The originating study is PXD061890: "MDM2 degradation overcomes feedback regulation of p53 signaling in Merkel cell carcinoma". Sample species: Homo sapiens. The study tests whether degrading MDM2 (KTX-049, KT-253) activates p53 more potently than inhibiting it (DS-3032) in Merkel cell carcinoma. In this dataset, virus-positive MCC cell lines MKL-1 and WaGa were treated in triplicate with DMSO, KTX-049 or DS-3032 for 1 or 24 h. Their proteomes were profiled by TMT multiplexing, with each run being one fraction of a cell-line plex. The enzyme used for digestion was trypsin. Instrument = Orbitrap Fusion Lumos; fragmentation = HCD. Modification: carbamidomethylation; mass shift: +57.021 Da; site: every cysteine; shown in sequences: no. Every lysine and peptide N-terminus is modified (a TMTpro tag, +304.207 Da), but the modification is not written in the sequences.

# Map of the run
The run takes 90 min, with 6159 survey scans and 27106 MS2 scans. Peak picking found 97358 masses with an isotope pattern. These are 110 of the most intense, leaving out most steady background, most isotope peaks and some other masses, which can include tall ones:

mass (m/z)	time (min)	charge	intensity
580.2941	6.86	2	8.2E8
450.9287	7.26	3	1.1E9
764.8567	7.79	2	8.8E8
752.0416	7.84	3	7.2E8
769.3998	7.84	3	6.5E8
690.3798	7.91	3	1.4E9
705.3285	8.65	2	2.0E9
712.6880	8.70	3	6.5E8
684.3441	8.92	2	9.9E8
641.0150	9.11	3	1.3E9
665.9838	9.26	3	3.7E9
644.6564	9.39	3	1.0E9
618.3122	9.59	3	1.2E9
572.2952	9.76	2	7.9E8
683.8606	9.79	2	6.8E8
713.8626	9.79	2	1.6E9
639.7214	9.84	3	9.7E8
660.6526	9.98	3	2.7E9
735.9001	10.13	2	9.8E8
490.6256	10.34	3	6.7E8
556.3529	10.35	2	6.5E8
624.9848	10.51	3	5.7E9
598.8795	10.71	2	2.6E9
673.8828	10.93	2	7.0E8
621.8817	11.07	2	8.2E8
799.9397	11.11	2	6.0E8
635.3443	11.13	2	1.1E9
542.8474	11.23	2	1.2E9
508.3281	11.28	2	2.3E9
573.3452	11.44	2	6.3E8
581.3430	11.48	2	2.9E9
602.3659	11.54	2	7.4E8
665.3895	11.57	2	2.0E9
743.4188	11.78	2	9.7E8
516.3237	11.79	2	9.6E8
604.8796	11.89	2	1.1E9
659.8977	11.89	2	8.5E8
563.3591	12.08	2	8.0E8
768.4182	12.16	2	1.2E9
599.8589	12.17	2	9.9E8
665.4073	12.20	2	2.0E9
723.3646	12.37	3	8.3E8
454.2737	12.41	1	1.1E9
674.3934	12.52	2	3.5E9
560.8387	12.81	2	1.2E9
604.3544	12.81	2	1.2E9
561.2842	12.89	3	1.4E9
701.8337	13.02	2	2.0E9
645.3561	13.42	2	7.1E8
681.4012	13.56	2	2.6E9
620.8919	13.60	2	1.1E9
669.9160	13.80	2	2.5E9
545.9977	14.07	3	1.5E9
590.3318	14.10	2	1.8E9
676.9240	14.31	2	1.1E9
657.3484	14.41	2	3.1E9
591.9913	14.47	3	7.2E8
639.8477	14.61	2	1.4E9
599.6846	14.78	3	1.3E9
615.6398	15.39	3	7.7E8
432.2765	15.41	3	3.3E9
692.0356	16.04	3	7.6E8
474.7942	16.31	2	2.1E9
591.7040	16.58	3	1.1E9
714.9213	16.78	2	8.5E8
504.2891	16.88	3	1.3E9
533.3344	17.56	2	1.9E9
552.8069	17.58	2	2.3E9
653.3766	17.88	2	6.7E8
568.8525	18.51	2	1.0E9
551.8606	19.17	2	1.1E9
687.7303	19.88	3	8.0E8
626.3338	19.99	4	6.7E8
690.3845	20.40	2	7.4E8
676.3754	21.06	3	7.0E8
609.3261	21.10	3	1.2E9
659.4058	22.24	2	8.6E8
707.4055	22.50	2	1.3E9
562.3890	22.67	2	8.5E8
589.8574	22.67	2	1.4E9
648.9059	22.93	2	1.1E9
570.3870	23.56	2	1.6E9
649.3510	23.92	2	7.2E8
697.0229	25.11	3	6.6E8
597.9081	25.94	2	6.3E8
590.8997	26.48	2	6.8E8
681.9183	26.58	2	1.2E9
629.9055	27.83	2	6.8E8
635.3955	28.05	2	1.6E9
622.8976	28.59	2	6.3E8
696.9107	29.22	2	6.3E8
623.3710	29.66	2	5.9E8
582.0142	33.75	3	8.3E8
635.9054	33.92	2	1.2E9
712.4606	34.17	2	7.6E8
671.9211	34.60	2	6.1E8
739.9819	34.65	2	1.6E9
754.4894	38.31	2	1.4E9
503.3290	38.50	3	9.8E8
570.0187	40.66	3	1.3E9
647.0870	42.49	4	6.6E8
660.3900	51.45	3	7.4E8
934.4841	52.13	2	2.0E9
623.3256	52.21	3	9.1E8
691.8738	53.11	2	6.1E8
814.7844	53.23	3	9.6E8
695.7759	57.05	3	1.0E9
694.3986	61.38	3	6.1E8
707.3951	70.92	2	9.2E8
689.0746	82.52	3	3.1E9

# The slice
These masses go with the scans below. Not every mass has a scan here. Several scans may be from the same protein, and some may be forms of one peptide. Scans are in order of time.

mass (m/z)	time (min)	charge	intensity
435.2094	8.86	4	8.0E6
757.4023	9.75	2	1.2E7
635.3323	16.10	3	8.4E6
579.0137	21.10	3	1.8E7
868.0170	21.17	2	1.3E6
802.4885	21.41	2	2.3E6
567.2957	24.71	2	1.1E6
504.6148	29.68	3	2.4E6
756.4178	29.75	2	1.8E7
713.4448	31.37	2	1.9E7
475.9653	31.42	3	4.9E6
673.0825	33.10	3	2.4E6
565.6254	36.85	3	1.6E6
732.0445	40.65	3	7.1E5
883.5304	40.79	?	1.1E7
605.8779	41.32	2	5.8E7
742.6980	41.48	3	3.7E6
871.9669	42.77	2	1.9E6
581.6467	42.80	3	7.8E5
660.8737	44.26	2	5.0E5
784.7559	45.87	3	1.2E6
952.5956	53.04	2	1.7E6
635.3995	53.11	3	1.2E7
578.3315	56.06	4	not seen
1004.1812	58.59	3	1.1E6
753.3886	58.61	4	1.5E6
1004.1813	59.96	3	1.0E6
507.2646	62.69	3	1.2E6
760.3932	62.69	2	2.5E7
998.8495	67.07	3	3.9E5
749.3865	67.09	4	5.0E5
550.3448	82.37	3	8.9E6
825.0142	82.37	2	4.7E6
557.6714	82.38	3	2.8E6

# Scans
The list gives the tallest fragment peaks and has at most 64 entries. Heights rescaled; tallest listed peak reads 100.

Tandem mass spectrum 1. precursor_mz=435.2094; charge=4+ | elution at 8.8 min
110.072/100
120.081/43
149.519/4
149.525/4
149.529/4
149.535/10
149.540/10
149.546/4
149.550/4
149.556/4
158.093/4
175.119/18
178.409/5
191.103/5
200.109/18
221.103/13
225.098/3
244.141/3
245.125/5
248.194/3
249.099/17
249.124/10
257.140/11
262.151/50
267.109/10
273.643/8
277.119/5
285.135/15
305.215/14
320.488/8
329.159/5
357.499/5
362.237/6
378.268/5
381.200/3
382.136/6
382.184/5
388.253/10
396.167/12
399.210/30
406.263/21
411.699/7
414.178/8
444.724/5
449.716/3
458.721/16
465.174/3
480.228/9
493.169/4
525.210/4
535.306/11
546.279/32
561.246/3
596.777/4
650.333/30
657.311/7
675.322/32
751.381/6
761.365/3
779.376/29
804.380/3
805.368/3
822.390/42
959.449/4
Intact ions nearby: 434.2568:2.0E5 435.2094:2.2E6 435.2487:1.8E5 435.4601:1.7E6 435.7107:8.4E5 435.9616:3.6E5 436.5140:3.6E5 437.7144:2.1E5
Match: TEDEHFEFHSR, confident
Fragment ions:
- y1, 175.119
- y2, 262.151
- y3, 399.210
- y3^2+, 200.109
- y4, 546.279
- y4^2+, 273.643
- y5, 675.322
- y6, 822.390
- y6^2+, 411.699
- y7, 959.449
- y7^2+, 480.228
- y7^3+, 320.488
- b1, 406.263
- b2, 535.306
- b3, 650.333
- b4, 779.376
- b5^2+, 458.721
- b7^2+, 596.777
- y1-NH3, 158.093
- y2-H2O, 244.141
- y2-NH3, 245.125
- y3-H2O, 381.200
- y3-NH3, 382.184
- y3-H2O^2+, 191.103
- y5-H2O, 657.311
- y5-H2O^2+, 329.159
- y6-H2O, 804.380
- y6-NH3, 805.368
- b4-H2O, 761.365
- b5-H2O^2+, 449.716
- a1, 378.268
- a4, 751.381
- int. HS, 225.098
- int. EH-H2O, 249.099
- int. FE-CO, 249.124
- int. HF-CO, 257.140
- int. EH, 267.109
- int. FE, 277.119
- int. HF, 285.135
- int. DEH, 382.136
- int. EHF-H2O, 396.167
- int. EHF, 414.178
- int. HFEF, 561.246
- immonium H, 110.072
- immonium F, 120.081
- whole tag, 305.215

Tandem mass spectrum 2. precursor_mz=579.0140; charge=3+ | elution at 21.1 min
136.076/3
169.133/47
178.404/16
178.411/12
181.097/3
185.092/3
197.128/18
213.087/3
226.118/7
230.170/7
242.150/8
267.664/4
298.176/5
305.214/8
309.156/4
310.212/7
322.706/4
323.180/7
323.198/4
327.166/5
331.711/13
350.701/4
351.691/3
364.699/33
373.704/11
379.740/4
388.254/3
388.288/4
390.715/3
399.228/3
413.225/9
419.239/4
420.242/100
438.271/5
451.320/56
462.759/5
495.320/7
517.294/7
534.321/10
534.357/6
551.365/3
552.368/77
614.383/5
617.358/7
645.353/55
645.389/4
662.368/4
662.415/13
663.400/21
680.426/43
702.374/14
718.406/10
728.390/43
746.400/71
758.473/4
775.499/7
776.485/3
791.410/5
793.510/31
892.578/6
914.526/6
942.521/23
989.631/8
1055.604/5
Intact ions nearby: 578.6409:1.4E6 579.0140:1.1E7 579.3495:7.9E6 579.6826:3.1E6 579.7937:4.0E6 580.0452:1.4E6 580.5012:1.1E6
Match: DPQTPVLQTK, confident
Fragment ions:
- y1, 451.320
- y2, 552.368
- y3, 680.426
- y4, 793.510
- y5, 892.578
- y6, 989.631
- y6^2+, 495.320
- b1, 420.242
- b2, 517.294
- b3, 645.353
- b4, 746.400
- b6, 942.521
- b7, 1055.604
- y2-H2O, 534.357
- y3-H2O, 662.415
- y3-NH3, 663.400
- y3-H2O^2+, 331.711
- y4-H2O, 775.499
- y4-NH3, 776.485
- y4-H2O^2+, 388.254
- b4-H2O, 728.390
- a3, 617.358
- a4, 718.406
- a6, 914.526
- int. PV-CO, 169.133
- int. PV, 197.128
- int. PQ, 226.118
- int. LQ, 242.150
- int. TPV, 298.176
- int. PQT-H2O, 309.156
- int. PVL, 310.212
- int. PQT, 327.166
- int. PVLQ, 438.271
- whole tag, 305.214

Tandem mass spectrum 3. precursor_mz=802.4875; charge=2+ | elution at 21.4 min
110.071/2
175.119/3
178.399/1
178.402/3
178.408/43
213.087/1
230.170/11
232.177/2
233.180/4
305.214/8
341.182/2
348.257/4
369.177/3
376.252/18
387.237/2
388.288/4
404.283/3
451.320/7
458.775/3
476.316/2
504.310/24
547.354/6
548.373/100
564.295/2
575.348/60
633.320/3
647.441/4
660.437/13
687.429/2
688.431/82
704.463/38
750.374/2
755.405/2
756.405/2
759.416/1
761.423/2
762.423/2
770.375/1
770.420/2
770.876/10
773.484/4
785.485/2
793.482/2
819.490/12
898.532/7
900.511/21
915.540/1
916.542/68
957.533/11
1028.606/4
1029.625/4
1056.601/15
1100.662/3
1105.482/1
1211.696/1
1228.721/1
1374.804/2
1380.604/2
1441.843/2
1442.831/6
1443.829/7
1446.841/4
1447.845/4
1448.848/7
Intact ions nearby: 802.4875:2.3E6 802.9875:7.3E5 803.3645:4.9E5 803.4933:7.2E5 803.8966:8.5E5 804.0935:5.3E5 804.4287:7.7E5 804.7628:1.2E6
Match: AQALPN(deam)GVPK, confident
Fragment ions:
- y1, 451.320
- y2, 548.373
- y3, 647.441
- y4, 704.463
- y5, 819.490
- y6, 916.542
- y6^2+, 458.775
- y7, 1029.625
- y8, 1100.662
- y9, 1228.721
- b1, 376.252
- b2, 504.310
- b3, 575.348
- b4, 688.431
- b5, 785.485
- b6, 900.511
- b7, 957.533
- b8, 1056.601
- y4-NH3, 687.429
- y9-NH3, 1211.696
- a1, 348.257
- a2, 476.316
- a3, 547.354
- a4, 660.437
- a8, 1028.606
- precursor-H2O^2+, 793.482
- int. PN(deam), 213.087
- int. PN(deam)GV, 369.177
- whole tag, 305.214

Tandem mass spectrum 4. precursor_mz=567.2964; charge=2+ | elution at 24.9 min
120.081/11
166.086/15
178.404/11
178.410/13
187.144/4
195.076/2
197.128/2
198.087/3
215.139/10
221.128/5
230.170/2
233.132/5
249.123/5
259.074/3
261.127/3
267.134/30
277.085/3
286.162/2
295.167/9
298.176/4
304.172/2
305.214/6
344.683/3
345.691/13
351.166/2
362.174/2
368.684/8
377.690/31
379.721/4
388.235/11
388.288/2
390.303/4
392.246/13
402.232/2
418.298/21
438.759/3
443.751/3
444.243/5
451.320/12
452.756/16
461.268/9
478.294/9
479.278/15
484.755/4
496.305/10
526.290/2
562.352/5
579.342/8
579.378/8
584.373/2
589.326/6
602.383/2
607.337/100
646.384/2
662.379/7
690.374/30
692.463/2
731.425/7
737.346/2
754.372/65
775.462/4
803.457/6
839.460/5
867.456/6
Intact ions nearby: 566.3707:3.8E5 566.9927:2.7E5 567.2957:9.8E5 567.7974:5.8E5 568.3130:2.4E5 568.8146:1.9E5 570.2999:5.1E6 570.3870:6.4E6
Match: SSQM(ox)ITF, confident
Fragment ions:
- y1, 166.086
- y2, 267.134
- b1, 392.246
- b2, 479.278
- b3, 607.337
- b4, 754.372
- b5, 867.456
- y2-H2O, 249.123
- b2-H2O, 461.268
- b3-H2O, 589.326
- b4-CH4SO, 690.374
- b4-NH3, 737.346
- b5-CH4SO, 803.457
- a3, 579.342
- a5, 839.460
- int. IT-CO, 187.144
- int. IT-H2O, 197.128
- int. IT, 215.139
- int. M(ox)I-CO, 233.132
- int. M(ox)I, 261.127
- int. M(ox)IT, 362.174
- immonium F, 120.081
- whole tag, 305.214

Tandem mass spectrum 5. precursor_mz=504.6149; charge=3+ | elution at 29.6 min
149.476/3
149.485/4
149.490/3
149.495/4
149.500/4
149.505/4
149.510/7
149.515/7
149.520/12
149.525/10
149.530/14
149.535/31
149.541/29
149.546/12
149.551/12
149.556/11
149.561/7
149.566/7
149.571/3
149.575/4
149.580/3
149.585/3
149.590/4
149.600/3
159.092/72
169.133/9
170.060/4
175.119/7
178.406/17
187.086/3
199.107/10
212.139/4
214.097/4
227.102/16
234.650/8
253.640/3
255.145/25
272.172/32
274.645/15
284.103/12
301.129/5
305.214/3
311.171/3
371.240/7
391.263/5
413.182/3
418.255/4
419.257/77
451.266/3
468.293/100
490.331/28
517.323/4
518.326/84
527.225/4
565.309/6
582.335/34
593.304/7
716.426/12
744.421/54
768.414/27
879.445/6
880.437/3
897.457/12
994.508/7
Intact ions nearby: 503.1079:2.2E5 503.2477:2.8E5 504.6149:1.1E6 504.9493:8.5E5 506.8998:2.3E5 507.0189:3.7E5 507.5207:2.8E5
Match: NVPEWNPVPR, confident
Fragment ions:
- y1, 175.119
- y2, 272.172
- y3, 371.240
- y4, 468.293
- y4^2+, 234.650
- y5, 582.335
- y6, 768.414
- y7, 897.457
- y8, 994.508
- b1, 419.257
- b2, 518.326
- b4, 744.421
- y2-NH3, 255.145
- y4-NH3, 451.266
- y5-NH3, 565.309
- y7-H2O, 879.445
- y7-NH3, 880.437
- a1, 391.263
- a2, 490.331
- a4, 716.426
- int. PE-CO, 199.107
- int. PE, 227.102
- int. WN, 301.129
- int. NPV, 311.171
- int. PEW, 413.182
- int. PEWN, 527.225
- immonium W, 159.092
- whole tag, 305.214

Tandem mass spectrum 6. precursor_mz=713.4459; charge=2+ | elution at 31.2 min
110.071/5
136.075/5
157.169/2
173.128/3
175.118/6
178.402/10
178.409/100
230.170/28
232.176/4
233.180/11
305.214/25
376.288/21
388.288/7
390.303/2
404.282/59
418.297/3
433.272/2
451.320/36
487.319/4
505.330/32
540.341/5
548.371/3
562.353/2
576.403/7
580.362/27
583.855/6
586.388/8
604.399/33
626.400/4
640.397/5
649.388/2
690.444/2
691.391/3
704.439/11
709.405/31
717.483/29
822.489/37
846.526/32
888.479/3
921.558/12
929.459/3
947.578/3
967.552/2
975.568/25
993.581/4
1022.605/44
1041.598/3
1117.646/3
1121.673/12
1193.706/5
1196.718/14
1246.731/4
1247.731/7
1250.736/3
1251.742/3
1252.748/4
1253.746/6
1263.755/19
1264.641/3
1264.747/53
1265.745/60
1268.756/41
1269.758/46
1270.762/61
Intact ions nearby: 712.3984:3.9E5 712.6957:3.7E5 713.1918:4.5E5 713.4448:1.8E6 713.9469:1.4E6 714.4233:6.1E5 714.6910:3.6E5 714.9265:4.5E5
Match: VTVLEEK, confident
Fragment ions:
- y1, 451.320
- y2, 580.362
- y3, 709.405
- y4, 822.489
- y5, 921.558
- y6, 1022.605
- b1, 404.282
- b2, 505.330
- b3, 604.399
- b4, 717.483
- b5, 846.526
- b6, 975.568
- y2-H2O, 562.353
- y3-H2O, 691.391
- b2-H2O, 487.319
- b3-H2O, 586.388
- a1, 376.288
- a3, 576.403
- a6, 947.578
- precursor-H2O^2+, 704.439
- whole tag, 305.214

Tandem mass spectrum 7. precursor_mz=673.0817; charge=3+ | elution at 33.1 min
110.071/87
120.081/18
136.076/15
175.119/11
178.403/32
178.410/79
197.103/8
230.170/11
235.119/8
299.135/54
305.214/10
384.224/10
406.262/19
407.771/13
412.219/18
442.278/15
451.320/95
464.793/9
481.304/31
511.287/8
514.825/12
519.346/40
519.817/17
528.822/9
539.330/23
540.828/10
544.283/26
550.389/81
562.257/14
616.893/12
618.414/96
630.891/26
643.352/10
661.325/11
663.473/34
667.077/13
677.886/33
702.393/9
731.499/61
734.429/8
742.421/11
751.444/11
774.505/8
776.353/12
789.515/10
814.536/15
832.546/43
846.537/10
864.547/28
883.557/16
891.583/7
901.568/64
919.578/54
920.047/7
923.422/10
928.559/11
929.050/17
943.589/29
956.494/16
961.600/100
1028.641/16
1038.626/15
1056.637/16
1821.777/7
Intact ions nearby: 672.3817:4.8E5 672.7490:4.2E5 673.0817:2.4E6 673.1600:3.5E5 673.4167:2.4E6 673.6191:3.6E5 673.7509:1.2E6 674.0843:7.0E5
Match: unknown

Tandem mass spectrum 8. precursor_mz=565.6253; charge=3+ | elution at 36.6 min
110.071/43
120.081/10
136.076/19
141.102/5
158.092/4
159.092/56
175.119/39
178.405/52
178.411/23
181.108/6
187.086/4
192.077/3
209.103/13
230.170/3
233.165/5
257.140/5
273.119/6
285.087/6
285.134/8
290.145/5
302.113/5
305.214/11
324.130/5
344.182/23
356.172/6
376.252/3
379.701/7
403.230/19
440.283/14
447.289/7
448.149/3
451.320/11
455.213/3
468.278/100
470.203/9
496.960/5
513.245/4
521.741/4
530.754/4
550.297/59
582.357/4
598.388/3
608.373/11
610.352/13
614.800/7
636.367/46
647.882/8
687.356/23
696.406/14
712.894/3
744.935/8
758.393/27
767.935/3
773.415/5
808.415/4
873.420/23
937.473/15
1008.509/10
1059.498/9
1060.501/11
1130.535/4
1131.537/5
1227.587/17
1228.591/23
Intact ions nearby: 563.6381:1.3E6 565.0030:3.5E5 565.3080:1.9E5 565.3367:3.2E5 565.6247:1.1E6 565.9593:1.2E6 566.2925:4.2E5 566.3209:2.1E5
Match: YPAWDAHFIDR, confident
Fragment ions:
- y1, 175.119
- y2, 290.145
- y3, 403.230
- y4, 550.297
- y5, 687.356
- y5^2+, 344.182
- y6, 758.393
- y6^2+, 379.701
- y7, 873.420
- y8, 1059.498
- y9, 1130.535
- y10, 1227.587
- b1, 468.278
- b3, 636.367
- b5, 937.473
- b6, 1008.509
- y1-NH3, 158.092
- y2-NH3, 273.119
- y8-NH3^2+, 521.741
- a1, 440.283
- a3, 608.373
- int. AH-CO, 181.108
- int. AH, 209.103
- int. HF-CO, 257.140
- int. HF, 285.134
- int. WD, 302.113
- int. DAH, 324.130
- int. AHF, 356.172
- int. PAWD, 470.203
- int. HFID, 513.245
- immonium H, 110.071
- immonium F, 120.081
- immonium Y, 136.076
- immonium W, 159.092
- whole tag, 305.214
- y8 iso1, 1060.501
- y9 iso1, 1131.537
- y10 iso1, 1228.591

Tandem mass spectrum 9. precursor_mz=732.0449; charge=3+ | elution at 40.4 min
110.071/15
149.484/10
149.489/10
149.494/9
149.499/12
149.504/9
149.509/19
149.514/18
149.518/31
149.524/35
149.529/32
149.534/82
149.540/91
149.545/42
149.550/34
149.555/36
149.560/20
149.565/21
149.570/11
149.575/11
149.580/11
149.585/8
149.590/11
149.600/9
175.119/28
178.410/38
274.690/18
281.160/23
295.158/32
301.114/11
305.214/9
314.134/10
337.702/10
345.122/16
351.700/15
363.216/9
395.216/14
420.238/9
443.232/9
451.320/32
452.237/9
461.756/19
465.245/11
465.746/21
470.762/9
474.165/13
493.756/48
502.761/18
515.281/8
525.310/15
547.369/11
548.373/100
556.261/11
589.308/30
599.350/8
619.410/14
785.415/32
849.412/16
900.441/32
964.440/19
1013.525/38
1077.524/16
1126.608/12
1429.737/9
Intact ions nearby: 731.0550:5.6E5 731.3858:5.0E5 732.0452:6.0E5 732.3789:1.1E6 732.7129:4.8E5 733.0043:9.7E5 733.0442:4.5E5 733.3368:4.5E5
Match: M(ox)HLSNTLLDGEM(ox)IIDR, confident
Fragment ions:
- y1, 175.119
- y7, 849.412
- y8, 964.440
- y9, 1077.524
- b2, 589.308
- b2^2+, 295.158
- b3^2+, 351.700
- b4^2+, 395.216
- b5^2+, 452.237
- b6^2+, 502.761
- y5-CH4SO, 599.350
- y7-CH4SO, 785.415
- y8-CH4SO, 900.441
- y9-CH4SO, 1013.525
- y10-CH4SO, 1126.608
- b2-CH4SO, 525.310
- b5-H2O^2+, 443.232
- b6-H2O^2+, 493.756
- immonium H, 110.071
- whole tag, 305.214

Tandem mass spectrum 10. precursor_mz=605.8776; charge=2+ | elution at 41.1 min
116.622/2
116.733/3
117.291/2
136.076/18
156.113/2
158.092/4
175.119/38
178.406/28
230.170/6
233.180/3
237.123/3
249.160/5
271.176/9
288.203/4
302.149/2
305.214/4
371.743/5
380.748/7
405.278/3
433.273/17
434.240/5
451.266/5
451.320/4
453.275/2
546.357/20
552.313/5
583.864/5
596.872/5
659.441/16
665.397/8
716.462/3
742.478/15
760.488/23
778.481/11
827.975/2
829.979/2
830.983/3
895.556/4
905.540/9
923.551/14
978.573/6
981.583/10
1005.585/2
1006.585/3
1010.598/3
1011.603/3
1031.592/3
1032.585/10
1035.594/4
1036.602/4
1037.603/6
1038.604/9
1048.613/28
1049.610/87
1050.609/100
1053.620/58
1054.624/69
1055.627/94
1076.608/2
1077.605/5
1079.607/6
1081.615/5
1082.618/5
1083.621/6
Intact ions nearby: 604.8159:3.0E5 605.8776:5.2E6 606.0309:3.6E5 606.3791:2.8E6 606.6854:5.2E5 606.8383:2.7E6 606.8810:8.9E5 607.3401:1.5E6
Match: QLLTYIR, confident
Fragment ions:
- y1, 175.119
- y2, 288.203
- y3, 451.266
- y4, 552.313
- y5, 665.397
- y6, 778.481
- b1, 433.273
- b2, 546.357
- b3, 659.441
- b4, 760.488
- b5, 923.551
- y1-NH3, 158.092
- y2-NH3, 271.176
- y3-NH3, 434.240
- b4-H2O, 742.478
- b5-H2O, 905.540
- a1, 405.278
- a5, 895.556
- precursor-H2O^2+, 596.872
- immonium Y, 136.076
- whole tag, 305.214

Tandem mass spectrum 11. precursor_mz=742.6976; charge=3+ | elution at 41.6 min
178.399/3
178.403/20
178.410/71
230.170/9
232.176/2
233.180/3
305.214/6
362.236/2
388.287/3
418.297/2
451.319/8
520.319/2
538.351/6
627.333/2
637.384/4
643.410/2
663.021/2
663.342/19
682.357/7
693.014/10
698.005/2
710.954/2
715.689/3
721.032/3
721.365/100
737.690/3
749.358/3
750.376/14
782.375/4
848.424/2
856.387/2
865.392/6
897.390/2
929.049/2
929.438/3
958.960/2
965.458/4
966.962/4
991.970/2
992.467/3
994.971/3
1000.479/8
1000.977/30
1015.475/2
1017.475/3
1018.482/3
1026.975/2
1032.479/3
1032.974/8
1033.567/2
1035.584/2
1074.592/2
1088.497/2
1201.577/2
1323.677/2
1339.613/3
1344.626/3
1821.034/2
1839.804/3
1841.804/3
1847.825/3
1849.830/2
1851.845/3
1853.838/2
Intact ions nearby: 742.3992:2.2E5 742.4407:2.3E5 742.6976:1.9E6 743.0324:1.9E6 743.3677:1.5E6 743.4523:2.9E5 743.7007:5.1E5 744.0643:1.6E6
Match: GWDQGLLGM(ox)CEGEK with a sodium ion in place of a proton (+21.982 Da); the site is not settled, possible
Fragment ions:
- y1, 451.319
- y3, 637.384
- y11^2+, 782.375
- b1, 362.236
- b3, 663.342
- b5, 848.424
- b7, 1074.592
- y7-CH4SO, 1088.497
- y8-CH4SO, 1201.577
- y11-CH4SO^2+, 750.376
- y13-NH3, 1847.825
- a2, 520.319
- precursor-CH4SO^3+, 721.365
- whole tag, 305.214

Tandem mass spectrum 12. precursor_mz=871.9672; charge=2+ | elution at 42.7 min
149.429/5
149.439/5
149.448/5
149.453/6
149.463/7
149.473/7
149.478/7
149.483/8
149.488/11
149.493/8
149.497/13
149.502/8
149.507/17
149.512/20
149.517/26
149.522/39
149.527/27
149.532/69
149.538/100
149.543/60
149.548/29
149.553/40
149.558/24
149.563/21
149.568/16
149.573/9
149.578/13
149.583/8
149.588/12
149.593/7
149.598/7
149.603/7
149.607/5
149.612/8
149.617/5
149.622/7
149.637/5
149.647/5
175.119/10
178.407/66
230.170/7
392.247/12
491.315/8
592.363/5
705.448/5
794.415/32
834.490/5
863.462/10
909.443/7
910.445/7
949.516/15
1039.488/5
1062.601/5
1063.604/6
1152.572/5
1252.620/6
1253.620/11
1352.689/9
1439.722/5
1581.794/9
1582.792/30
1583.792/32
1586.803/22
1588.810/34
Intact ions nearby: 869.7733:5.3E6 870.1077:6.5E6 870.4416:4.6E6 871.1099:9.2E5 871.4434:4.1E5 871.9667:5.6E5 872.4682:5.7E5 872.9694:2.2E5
Match: SVTLEDLYNGATR, probable
Fragment ions:
- y1, 175.119
- y7, 794.415
- y8, 909.443
- y11, 1252.620
- b1, 392.247
- b2, 491.315
- b3, 592.363
- b4, 705.448
- b5, 834.490
- b6, 949.516
- b7, 1062.601
- y8 iso1, 910.445
- b7 iso1, 1063.604

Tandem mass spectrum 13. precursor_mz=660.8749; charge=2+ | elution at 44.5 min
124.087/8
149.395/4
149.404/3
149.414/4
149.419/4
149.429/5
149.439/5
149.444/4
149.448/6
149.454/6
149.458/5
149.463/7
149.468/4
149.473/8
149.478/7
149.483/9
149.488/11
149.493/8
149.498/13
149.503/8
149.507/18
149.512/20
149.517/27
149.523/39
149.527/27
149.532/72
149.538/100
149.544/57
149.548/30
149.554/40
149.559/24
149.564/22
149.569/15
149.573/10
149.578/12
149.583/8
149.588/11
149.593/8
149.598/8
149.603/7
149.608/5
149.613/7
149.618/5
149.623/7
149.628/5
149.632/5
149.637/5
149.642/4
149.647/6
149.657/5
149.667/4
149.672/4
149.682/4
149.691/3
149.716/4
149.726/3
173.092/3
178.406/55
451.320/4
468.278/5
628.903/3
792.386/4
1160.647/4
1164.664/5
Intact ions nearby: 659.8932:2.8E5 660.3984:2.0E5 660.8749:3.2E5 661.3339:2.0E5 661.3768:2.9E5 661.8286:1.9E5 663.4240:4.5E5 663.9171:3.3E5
Match: none found

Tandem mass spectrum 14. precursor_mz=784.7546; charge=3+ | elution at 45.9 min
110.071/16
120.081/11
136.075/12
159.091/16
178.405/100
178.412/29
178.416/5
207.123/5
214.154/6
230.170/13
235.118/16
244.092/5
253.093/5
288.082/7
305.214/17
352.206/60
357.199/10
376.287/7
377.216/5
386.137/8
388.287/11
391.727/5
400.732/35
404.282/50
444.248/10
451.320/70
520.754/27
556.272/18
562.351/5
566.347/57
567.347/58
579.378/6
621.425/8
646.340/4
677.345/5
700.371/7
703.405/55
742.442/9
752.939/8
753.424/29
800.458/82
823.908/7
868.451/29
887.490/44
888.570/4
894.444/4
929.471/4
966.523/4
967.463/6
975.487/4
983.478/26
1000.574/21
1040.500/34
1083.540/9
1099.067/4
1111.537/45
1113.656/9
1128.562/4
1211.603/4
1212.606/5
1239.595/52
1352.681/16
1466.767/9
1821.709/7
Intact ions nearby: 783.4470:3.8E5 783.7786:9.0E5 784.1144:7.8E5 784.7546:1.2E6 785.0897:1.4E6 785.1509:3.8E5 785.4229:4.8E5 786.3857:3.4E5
Match: VYWDN(deam)GAQIISPHDK, confident
Fragment ions:
- y1, 451.320
- y2, 566.347
- y3, 703.405
- y3^2+, 352.206
- y4, 800.458
- y4^2+, 400.732
- y5, 887.490
- y5^2+, 444.248
- y6, 1000.574
- y7, 1113.656
- b1, 404.282
- b2, 567.347
- b3, 753.424
- b4, 868.451
- b5, 983.478
- b6, 1040.500
- b7, 1111.537
- b8, 1239.595
- b9, 1352.681
- y4-H2O^2+, 391.727
- a1, 376.287
- a7, 1083.540
- a8, 1211.603
- int. PH-CO, 207.123
- int. PH, 235.118
- int. N(deam)GA, 244.092
- int. HD, 253.093
- int. DN(deam)G, 288.082
- immonium H, 110.071
- immonium Y, 136.075
- immonium W, 159.091
- whole tag, 305.214
- a8 iso1, 1212.606

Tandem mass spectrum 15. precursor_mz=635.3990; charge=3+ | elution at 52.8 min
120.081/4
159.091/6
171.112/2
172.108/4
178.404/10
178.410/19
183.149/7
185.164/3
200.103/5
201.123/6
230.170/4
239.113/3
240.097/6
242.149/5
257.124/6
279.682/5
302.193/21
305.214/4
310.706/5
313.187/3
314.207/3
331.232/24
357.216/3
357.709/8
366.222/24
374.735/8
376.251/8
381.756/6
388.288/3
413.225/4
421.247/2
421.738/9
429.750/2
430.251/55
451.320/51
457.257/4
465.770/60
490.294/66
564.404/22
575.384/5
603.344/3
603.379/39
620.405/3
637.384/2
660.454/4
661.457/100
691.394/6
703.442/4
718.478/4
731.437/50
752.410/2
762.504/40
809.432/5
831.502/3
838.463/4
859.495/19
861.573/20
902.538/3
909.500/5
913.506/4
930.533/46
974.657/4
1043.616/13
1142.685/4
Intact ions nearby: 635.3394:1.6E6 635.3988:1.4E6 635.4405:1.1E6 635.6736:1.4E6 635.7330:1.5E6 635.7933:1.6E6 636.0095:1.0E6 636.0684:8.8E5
Match: ANLQQAIVTPLK, confident
Fragment ions:
- y1, 451.320
- y2, 564.404
- y3, 661.457
- y3^2+, 331.232
- y4, 762.504
- y4^2+, 381.756
- y5, 861.573
- y6, 974.657
- b1, 376.251
- b2, 490.294
- b3, 603.379
- b4, 731.437
- b5, 859.495
- b6, 930.533
- b7, 1043.616
- b8, 1142.685
- b6-NH3, 913.506
- a3, 575.384
- a4, 703.442
- a5, 831.502
- a6, 902.538
- int. QA-CO, 172.108
- int. QA, 200.103
- int. VT, 201.123
- int. LQ, 242.149
- int. QQ, 257.124
- int. QAI, 313.187
- int. IVT, 314.207
- whole tag, 305.214

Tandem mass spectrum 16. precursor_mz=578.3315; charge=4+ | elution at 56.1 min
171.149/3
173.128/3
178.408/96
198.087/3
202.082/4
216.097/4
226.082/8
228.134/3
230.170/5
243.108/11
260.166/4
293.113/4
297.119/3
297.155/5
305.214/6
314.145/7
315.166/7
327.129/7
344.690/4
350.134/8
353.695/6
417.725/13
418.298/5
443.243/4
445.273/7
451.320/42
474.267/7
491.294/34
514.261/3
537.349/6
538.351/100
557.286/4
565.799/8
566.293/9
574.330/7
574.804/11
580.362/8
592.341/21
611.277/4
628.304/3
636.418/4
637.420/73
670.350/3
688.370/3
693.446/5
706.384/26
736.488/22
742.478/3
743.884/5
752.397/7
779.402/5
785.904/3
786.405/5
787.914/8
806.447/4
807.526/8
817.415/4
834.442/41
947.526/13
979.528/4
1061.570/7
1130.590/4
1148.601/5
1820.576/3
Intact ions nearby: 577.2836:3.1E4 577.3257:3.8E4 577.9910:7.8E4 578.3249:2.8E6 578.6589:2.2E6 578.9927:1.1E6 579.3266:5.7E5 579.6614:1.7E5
Match: WTNQLNSLNQAVVSK, confident
Fragment ions:
- y1, 451.320
- y2, 538.351
- y3, 637.420
- y4, 736.488
- y5, 807.526
- b1, 491.294
- b2, 592.341
- b3, 706.384
- b4, 834.442
- b5, 947.526
- b6, 1061.570
- b7, 1148.601
- b2-H2O, 574.330
- b3-H2O, 688.370
- b4-NH3, 817.415
- b7-H2O, 1130.590
- a4, 806.447
- int. TN-H2O, 198.087
- int. NS, 202.082
- int. TN, 216.097
- int. LN, 228.134
- int. NQ, 243.108
- int. LNS-H2O, 297.155
- int. NQA, 314.145
- int. LNS, 315.166
- whole tag, 305.214

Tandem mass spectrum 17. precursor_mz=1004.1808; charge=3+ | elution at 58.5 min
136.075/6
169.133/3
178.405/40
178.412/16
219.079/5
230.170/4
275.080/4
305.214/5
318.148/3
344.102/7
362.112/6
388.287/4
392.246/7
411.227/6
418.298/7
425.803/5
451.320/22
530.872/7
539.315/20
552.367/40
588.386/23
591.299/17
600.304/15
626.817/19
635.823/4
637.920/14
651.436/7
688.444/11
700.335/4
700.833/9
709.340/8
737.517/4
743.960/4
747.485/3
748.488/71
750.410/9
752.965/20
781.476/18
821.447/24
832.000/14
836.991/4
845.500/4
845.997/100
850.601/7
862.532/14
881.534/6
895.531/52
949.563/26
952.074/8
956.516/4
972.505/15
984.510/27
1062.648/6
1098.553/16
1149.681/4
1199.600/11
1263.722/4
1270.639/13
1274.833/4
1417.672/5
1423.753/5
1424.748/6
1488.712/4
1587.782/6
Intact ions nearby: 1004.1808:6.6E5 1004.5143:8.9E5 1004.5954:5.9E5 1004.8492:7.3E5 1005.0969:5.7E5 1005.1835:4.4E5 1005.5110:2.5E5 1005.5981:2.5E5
Match: SFPNAYNTAM(ox)AVCNSISNPVTK, confident
Fragment ions:
- y1, 451.320
- y2, 552.367
- y3, 651.436
- y4, 748.488
- y5, 862.532
- y6, 949.563
- y7, 1062.648
- y8, 1149.681
- y9, 1263.722
- y10, 1423.753
- b1, 392.246
- b2, 539.315
- b4, 750.410
- b5, 821.447
- b6, 984.510
- b7, 1098.553
- b8, 1199.600
- b9, 1270.639
- b10, 1417.672
- b11, 1488.712
- b12, 1587.782
- y5-NH3, 845.500
- a6, 956.516
- int. AM(ox), 219.079
- int. CN, 275.080
- int. M(ox)AV, 318.148
- int. CNS-H2O, 344.102
- int. CNS, 362.112
- immonium Y, 136.075
- whole tag, 305.214
- y10 iso1, 1424.748

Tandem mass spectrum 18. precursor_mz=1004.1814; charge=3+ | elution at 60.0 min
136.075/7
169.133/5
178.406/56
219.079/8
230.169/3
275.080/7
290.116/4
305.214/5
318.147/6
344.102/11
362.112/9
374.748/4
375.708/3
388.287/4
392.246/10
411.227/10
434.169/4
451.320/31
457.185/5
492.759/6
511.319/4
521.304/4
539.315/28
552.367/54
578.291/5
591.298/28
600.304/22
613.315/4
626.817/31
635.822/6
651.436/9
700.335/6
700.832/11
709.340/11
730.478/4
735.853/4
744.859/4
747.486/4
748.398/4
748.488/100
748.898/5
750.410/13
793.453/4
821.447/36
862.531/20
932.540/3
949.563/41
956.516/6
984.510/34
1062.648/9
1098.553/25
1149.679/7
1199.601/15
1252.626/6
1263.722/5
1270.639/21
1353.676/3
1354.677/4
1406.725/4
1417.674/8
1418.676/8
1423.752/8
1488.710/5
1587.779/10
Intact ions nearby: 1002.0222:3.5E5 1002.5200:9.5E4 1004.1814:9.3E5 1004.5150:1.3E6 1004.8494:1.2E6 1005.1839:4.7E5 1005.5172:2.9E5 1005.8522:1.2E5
The same precursor as scan 17, but 2 min later. Recurring here: that scan's y3, y4, y5, y6, y7, y8, y9 and y10.
Match: SFPNAYNTAM(ox)AVCNSISNPVTK, confident
Fragment ions:
- y1, 451.320
- y2, 552.367
- y3, 651.436
- y4, 748.488
- y4^2+, 374.748
- y5, 862.531
- y6, 949.563
- y7, 1062.648
- y8, 1149.679
- y9, 1263.722
- y10, 1423.752
- b1, 392.246
- b2, 539.315
- b4, 750.410
- b5, 821.447
- b6, 984.510
- b7, 1098.553
- b8, 1199.601
- b9, 1270.639
- b10, 1417.674
- b11, 1488.710
- b12, 1587.779
- y4-H2O, 730.478
- y6-NH3, 932.540
- y10-NH3, 1406.725
- b2-H2O, 521.304
- b9-H2O, 1252.626
- b10-CH4SO, 1353.676
- a2, 511.319
- a5, 793.453
- a6, 956.516
- int. AM(ox), 219.079
- int. CN, 275.080
- int. AM(ox)A, 290.116
- int. M(ox)AV, 318.147
- int. CNS-H2O, 344.102
- int. CNS, 362.112
- int. NTAM(ox), 434.169
- immonium Y, 136.075
- whole tag, 305.214
- b10-CH4SO iso1, 1354.677
- b10 iso1, 1418.676

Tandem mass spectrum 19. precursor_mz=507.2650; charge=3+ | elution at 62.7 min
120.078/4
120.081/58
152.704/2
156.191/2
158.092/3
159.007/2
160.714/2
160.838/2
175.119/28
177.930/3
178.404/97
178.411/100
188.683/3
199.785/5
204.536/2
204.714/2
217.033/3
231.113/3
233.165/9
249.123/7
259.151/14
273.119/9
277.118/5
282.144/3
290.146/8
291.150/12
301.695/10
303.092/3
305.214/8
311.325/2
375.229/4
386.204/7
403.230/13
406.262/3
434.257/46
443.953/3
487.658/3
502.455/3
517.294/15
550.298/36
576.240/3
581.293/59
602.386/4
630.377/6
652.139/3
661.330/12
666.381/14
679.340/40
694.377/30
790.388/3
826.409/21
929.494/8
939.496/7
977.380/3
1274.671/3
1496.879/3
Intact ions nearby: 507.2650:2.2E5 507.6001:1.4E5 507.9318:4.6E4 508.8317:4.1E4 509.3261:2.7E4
Match: EM(ox)LFEFIDR, confident
Fragment ions:
- y1, 175.119
- y2, 290.146
- y3, 403.230
- y4, 550.298
- y5, 679.340
- y6, 826.409
- y7, 939.496
- b1, 434.257
- b2, 581.293
- b3, 694.377
- y1-NH3, 158.092
- y2-NH3, 273.119
- y3-NH3, 386.204
- y5-H2O, 661.330
- b2-CH4SO, 517.294
- b3-CH4SO, 630.377
- a1, 406.262
- a3, 666.381
- int. FE-CO, 249.123
- int. FE, 277.118
- immonium F, 120.081
- whole tag, 305.214

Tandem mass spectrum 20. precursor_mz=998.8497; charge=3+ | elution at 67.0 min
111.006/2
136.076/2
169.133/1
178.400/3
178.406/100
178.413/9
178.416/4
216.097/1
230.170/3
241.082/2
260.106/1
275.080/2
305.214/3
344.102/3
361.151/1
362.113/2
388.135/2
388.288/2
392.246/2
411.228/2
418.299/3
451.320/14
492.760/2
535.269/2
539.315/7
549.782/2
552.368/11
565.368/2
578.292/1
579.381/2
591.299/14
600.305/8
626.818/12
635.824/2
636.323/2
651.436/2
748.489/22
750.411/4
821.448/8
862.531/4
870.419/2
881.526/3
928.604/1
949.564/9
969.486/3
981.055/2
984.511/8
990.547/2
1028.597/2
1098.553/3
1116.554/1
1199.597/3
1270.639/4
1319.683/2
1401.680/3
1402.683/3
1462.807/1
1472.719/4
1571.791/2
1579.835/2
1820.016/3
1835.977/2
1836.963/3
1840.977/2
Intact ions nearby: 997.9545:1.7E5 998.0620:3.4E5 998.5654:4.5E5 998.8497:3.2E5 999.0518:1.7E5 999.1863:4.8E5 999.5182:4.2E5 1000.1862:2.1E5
Against scan 17, the neutral mass is about 15.99 Da lighter. Recurring here: scan 17's b8, b9, y1, y2, y3, y4, y5 and y6. Moved by the same mass: that scan's b10 to 1401.680, b11 to 1472.719, b12 to 1571.791.
Match: SFPNAYNTAMAVCNSISNPVTK, confident
Fragment ions:
- y1, 451.320
- y2, 552.368
- y3, 651.436
- y4, 748.489
- y5, 862.531
- y6, 949.564
- b1, 392.246
- b2, 539.315
- b4, 750.411
- b5, 821.448
- b6, 984.511
- b7, 1098.553
- b8, 1199.597
- b9, 1270.639
- b10, 1401.680
- b11, 1472.719
- b12, 1571.791
- int. CNS-H2O, 344.102
- int. CNS, 362.113
- immonium Y, 136.076
- whole tag, 305.214
- b10 iso1, 1402.683

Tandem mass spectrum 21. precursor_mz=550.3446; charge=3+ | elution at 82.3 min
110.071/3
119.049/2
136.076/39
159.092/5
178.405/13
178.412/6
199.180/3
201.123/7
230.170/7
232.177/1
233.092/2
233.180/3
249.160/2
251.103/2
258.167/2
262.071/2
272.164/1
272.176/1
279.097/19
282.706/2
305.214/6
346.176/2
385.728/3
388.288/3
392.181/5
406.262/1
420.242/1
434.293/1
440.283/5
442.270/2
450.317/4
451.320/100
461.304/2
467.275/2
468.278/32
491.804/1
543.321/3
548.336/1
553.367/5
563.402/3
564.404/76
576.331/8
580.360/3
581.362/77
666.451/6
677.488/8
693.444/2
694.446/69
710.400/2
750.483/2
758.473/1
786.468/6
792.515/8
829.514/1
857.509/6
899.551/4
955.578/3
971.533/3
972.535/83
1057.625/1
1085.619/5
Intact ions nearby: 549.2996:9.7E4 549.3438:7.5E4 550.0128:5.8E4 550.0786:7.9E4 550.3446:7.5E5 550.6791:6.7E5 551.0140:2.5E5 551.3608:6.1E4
Match: YLIYDIIK, confident
Fragment ions:
- y1, 451.320
- y2, 564.404
- y2^2+, 282.706
- y3, 677.488
- y4, 792.515
- y5, 955.578
- b1, 468.278
- b2, 581.362
- b3, 694.446
- b4, 857.509
- b5, 972.535
- b6, 1085.619
- y1-NH3, 434.293
- a1, 440.283
- a2, 553.367
- a3, 666.451
- a4, 829.514
- a6, 1057.625
- int. YD-CO, 251.103
- int. YD, 279.097
- int. IYD, 392.181
- immonium Y, 136.076
- whole tag, 305.214

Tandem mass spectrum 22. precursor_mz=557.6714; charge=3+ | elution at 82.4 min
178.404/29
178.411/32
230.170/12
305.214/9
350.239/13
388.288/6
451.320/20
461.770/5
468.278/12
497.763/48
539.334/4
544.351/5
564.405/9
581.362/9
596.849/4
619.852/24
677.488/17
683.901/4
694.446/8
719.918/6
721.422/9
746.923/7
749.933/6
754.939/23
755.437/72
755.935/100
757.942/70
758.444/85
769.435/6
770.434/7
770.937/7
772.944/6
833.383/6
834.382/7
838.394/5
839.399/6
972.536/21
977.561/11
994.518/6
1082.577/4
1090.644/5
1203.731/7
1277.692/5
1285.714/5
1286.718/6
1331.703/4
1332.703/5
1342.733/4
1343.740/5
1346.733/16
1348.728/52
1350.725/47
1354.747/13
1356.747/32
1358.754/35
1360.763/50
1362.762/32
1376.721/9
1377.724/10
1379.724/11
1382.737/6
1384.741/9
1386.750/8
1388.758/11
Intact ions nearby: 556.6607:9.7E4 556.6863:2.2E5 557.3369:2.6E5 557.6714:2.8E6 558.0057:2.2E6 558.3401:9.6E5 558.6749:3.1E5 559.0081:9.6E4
Match: YLIYDIIK with a sodium ion in place of a proton (+21.982 Da) (unlocalised), possible
Fragment ions:
- y1, 451.320
- y2, 564.405
- y3, 677.488
- y5, 977.561
- y6, 1090.644
- y7, 1203.731
- b1, 468.278
- b2, 581.362
- b3, 694.446
- b5, 994.518
- whole tag, 305.214

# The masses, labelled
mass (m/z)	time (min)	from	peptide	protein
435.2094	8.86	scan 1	TEDEHFEFHSR	TPX2
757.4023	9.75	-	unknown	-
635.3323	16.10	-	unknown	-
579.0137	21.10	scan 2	DPQTPVLQTK	TPX2
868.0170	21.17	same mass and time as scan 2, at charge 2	DPQTPVLQTK	TPX2
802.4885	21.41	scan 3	AQALPN(deam)GVPK	UBE2O
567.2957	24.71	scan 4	SSQM(ox)ITF	PGM2
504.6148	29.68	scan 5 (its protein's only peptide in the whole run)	NVPEWNPVPR	BTAF1 (rests on one peptide)
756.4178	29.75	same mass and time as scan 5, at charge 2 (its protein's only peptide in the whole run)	NVPEWNPVPR	BTAF1 (rests on one peptide)
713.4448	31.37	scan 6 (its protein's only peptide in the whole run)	VTVLEEK	TRIP11 (rests on one peptide)
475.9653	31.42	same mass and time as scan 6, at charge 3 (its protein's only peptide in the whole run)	VTVLEEK	TRIP11 (rests on one peptide)
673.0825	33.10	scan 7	unknown	-
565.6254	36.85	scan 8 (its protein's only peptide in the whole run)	YPAWDAHFIDR	XKR7 (rests on one peptide)
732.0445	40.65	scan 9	M(ox)HLSNTLLDGEM(ox)IIDR	RNGTT
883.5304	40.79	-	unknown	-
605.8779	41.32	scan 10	QLLTYIR	COPS2
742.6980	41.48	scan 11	GWDQGLLGM(ox)CEGEK with a sodium ion in place of a proton (+21.982 Da) (unlocalised) (only a guess)	FKBP2, if the peptide is right
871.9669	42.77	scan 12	SVTLEDLYNGATR	DNAJA1
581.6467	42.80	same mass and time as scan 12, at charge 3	SVTLEDLYNGATR	DNAJA1
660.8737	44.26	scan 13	unknown	-
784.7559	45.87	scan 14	VYWDN(deam)GAQIISPHDK	PGM2
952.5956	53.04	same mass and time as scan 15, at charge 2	ANLQQAIVTPLK	TPX2
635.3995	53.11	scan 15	ANLQQAIVTPLK	TPX2
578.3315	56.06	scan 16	WTNQLNSLNQAVVSK	COPS2
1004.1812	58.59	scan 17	SFPNAYNTAM(ox)AVCNSISNPVTK	RNGTT
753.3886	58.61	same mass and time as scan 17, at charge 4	SFPNAYNTAM(ox)AVCNSISNPVTK	RNGTT
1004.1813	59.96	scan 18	SFPNAYNTAM(ox)AVCNSISNPVTK	RNGTT
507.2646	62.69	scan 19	EM(ox)LFEFIDR	RNGTT
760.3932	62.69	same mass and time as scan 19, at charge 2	EM(ox)LFEFIDR	RNGTT
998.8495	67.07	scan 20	SFPNAYNTAMAVCNSISNPVTK	RNGTT
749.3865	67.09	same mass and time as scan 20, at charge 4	SFPNAYNTAMAVCNSISNPVTK	RNGTT
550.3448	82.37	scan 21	YLIYDIIK	RNGTT
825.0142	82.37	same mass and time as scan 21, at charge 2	YLIYDIIK	RNGTT
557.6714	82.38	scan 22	YLIYDIIK and a sodium ion in place of a proton (+21.982 Da), position not fixed by the fragments (only a guess)	RNGTT, if the peptide is right

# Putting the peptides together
- Scans 1, 2 and 15: 3 peptides of Targeting protein for Xklp2 (TPX2, Q9ULW0). These scans cover residues 64-75, 366-375 and 450-460 of its 747 residues.
- Scans 4 and 14: 2 peptides of Phosphopentomutase (PGM2, Q96G03). These scans cover residues 176-190 and 541-547 of its 612 residues.
- Scans 9, 17, 18, 19, 20 and 21: 4 peptides of mRNA-capping enzyme (RNGTT, O60942). These scans cover residues 335-350, 359-366 and 534-564 of its 597 residues. Scan 22 may belong here too.
- Scans 10 and 16: 2 peptides of COP9 signalosome complex subunit 2 (COPS2, P61201). These scans cover residues 94-100 and 427-441 of its 443 residues.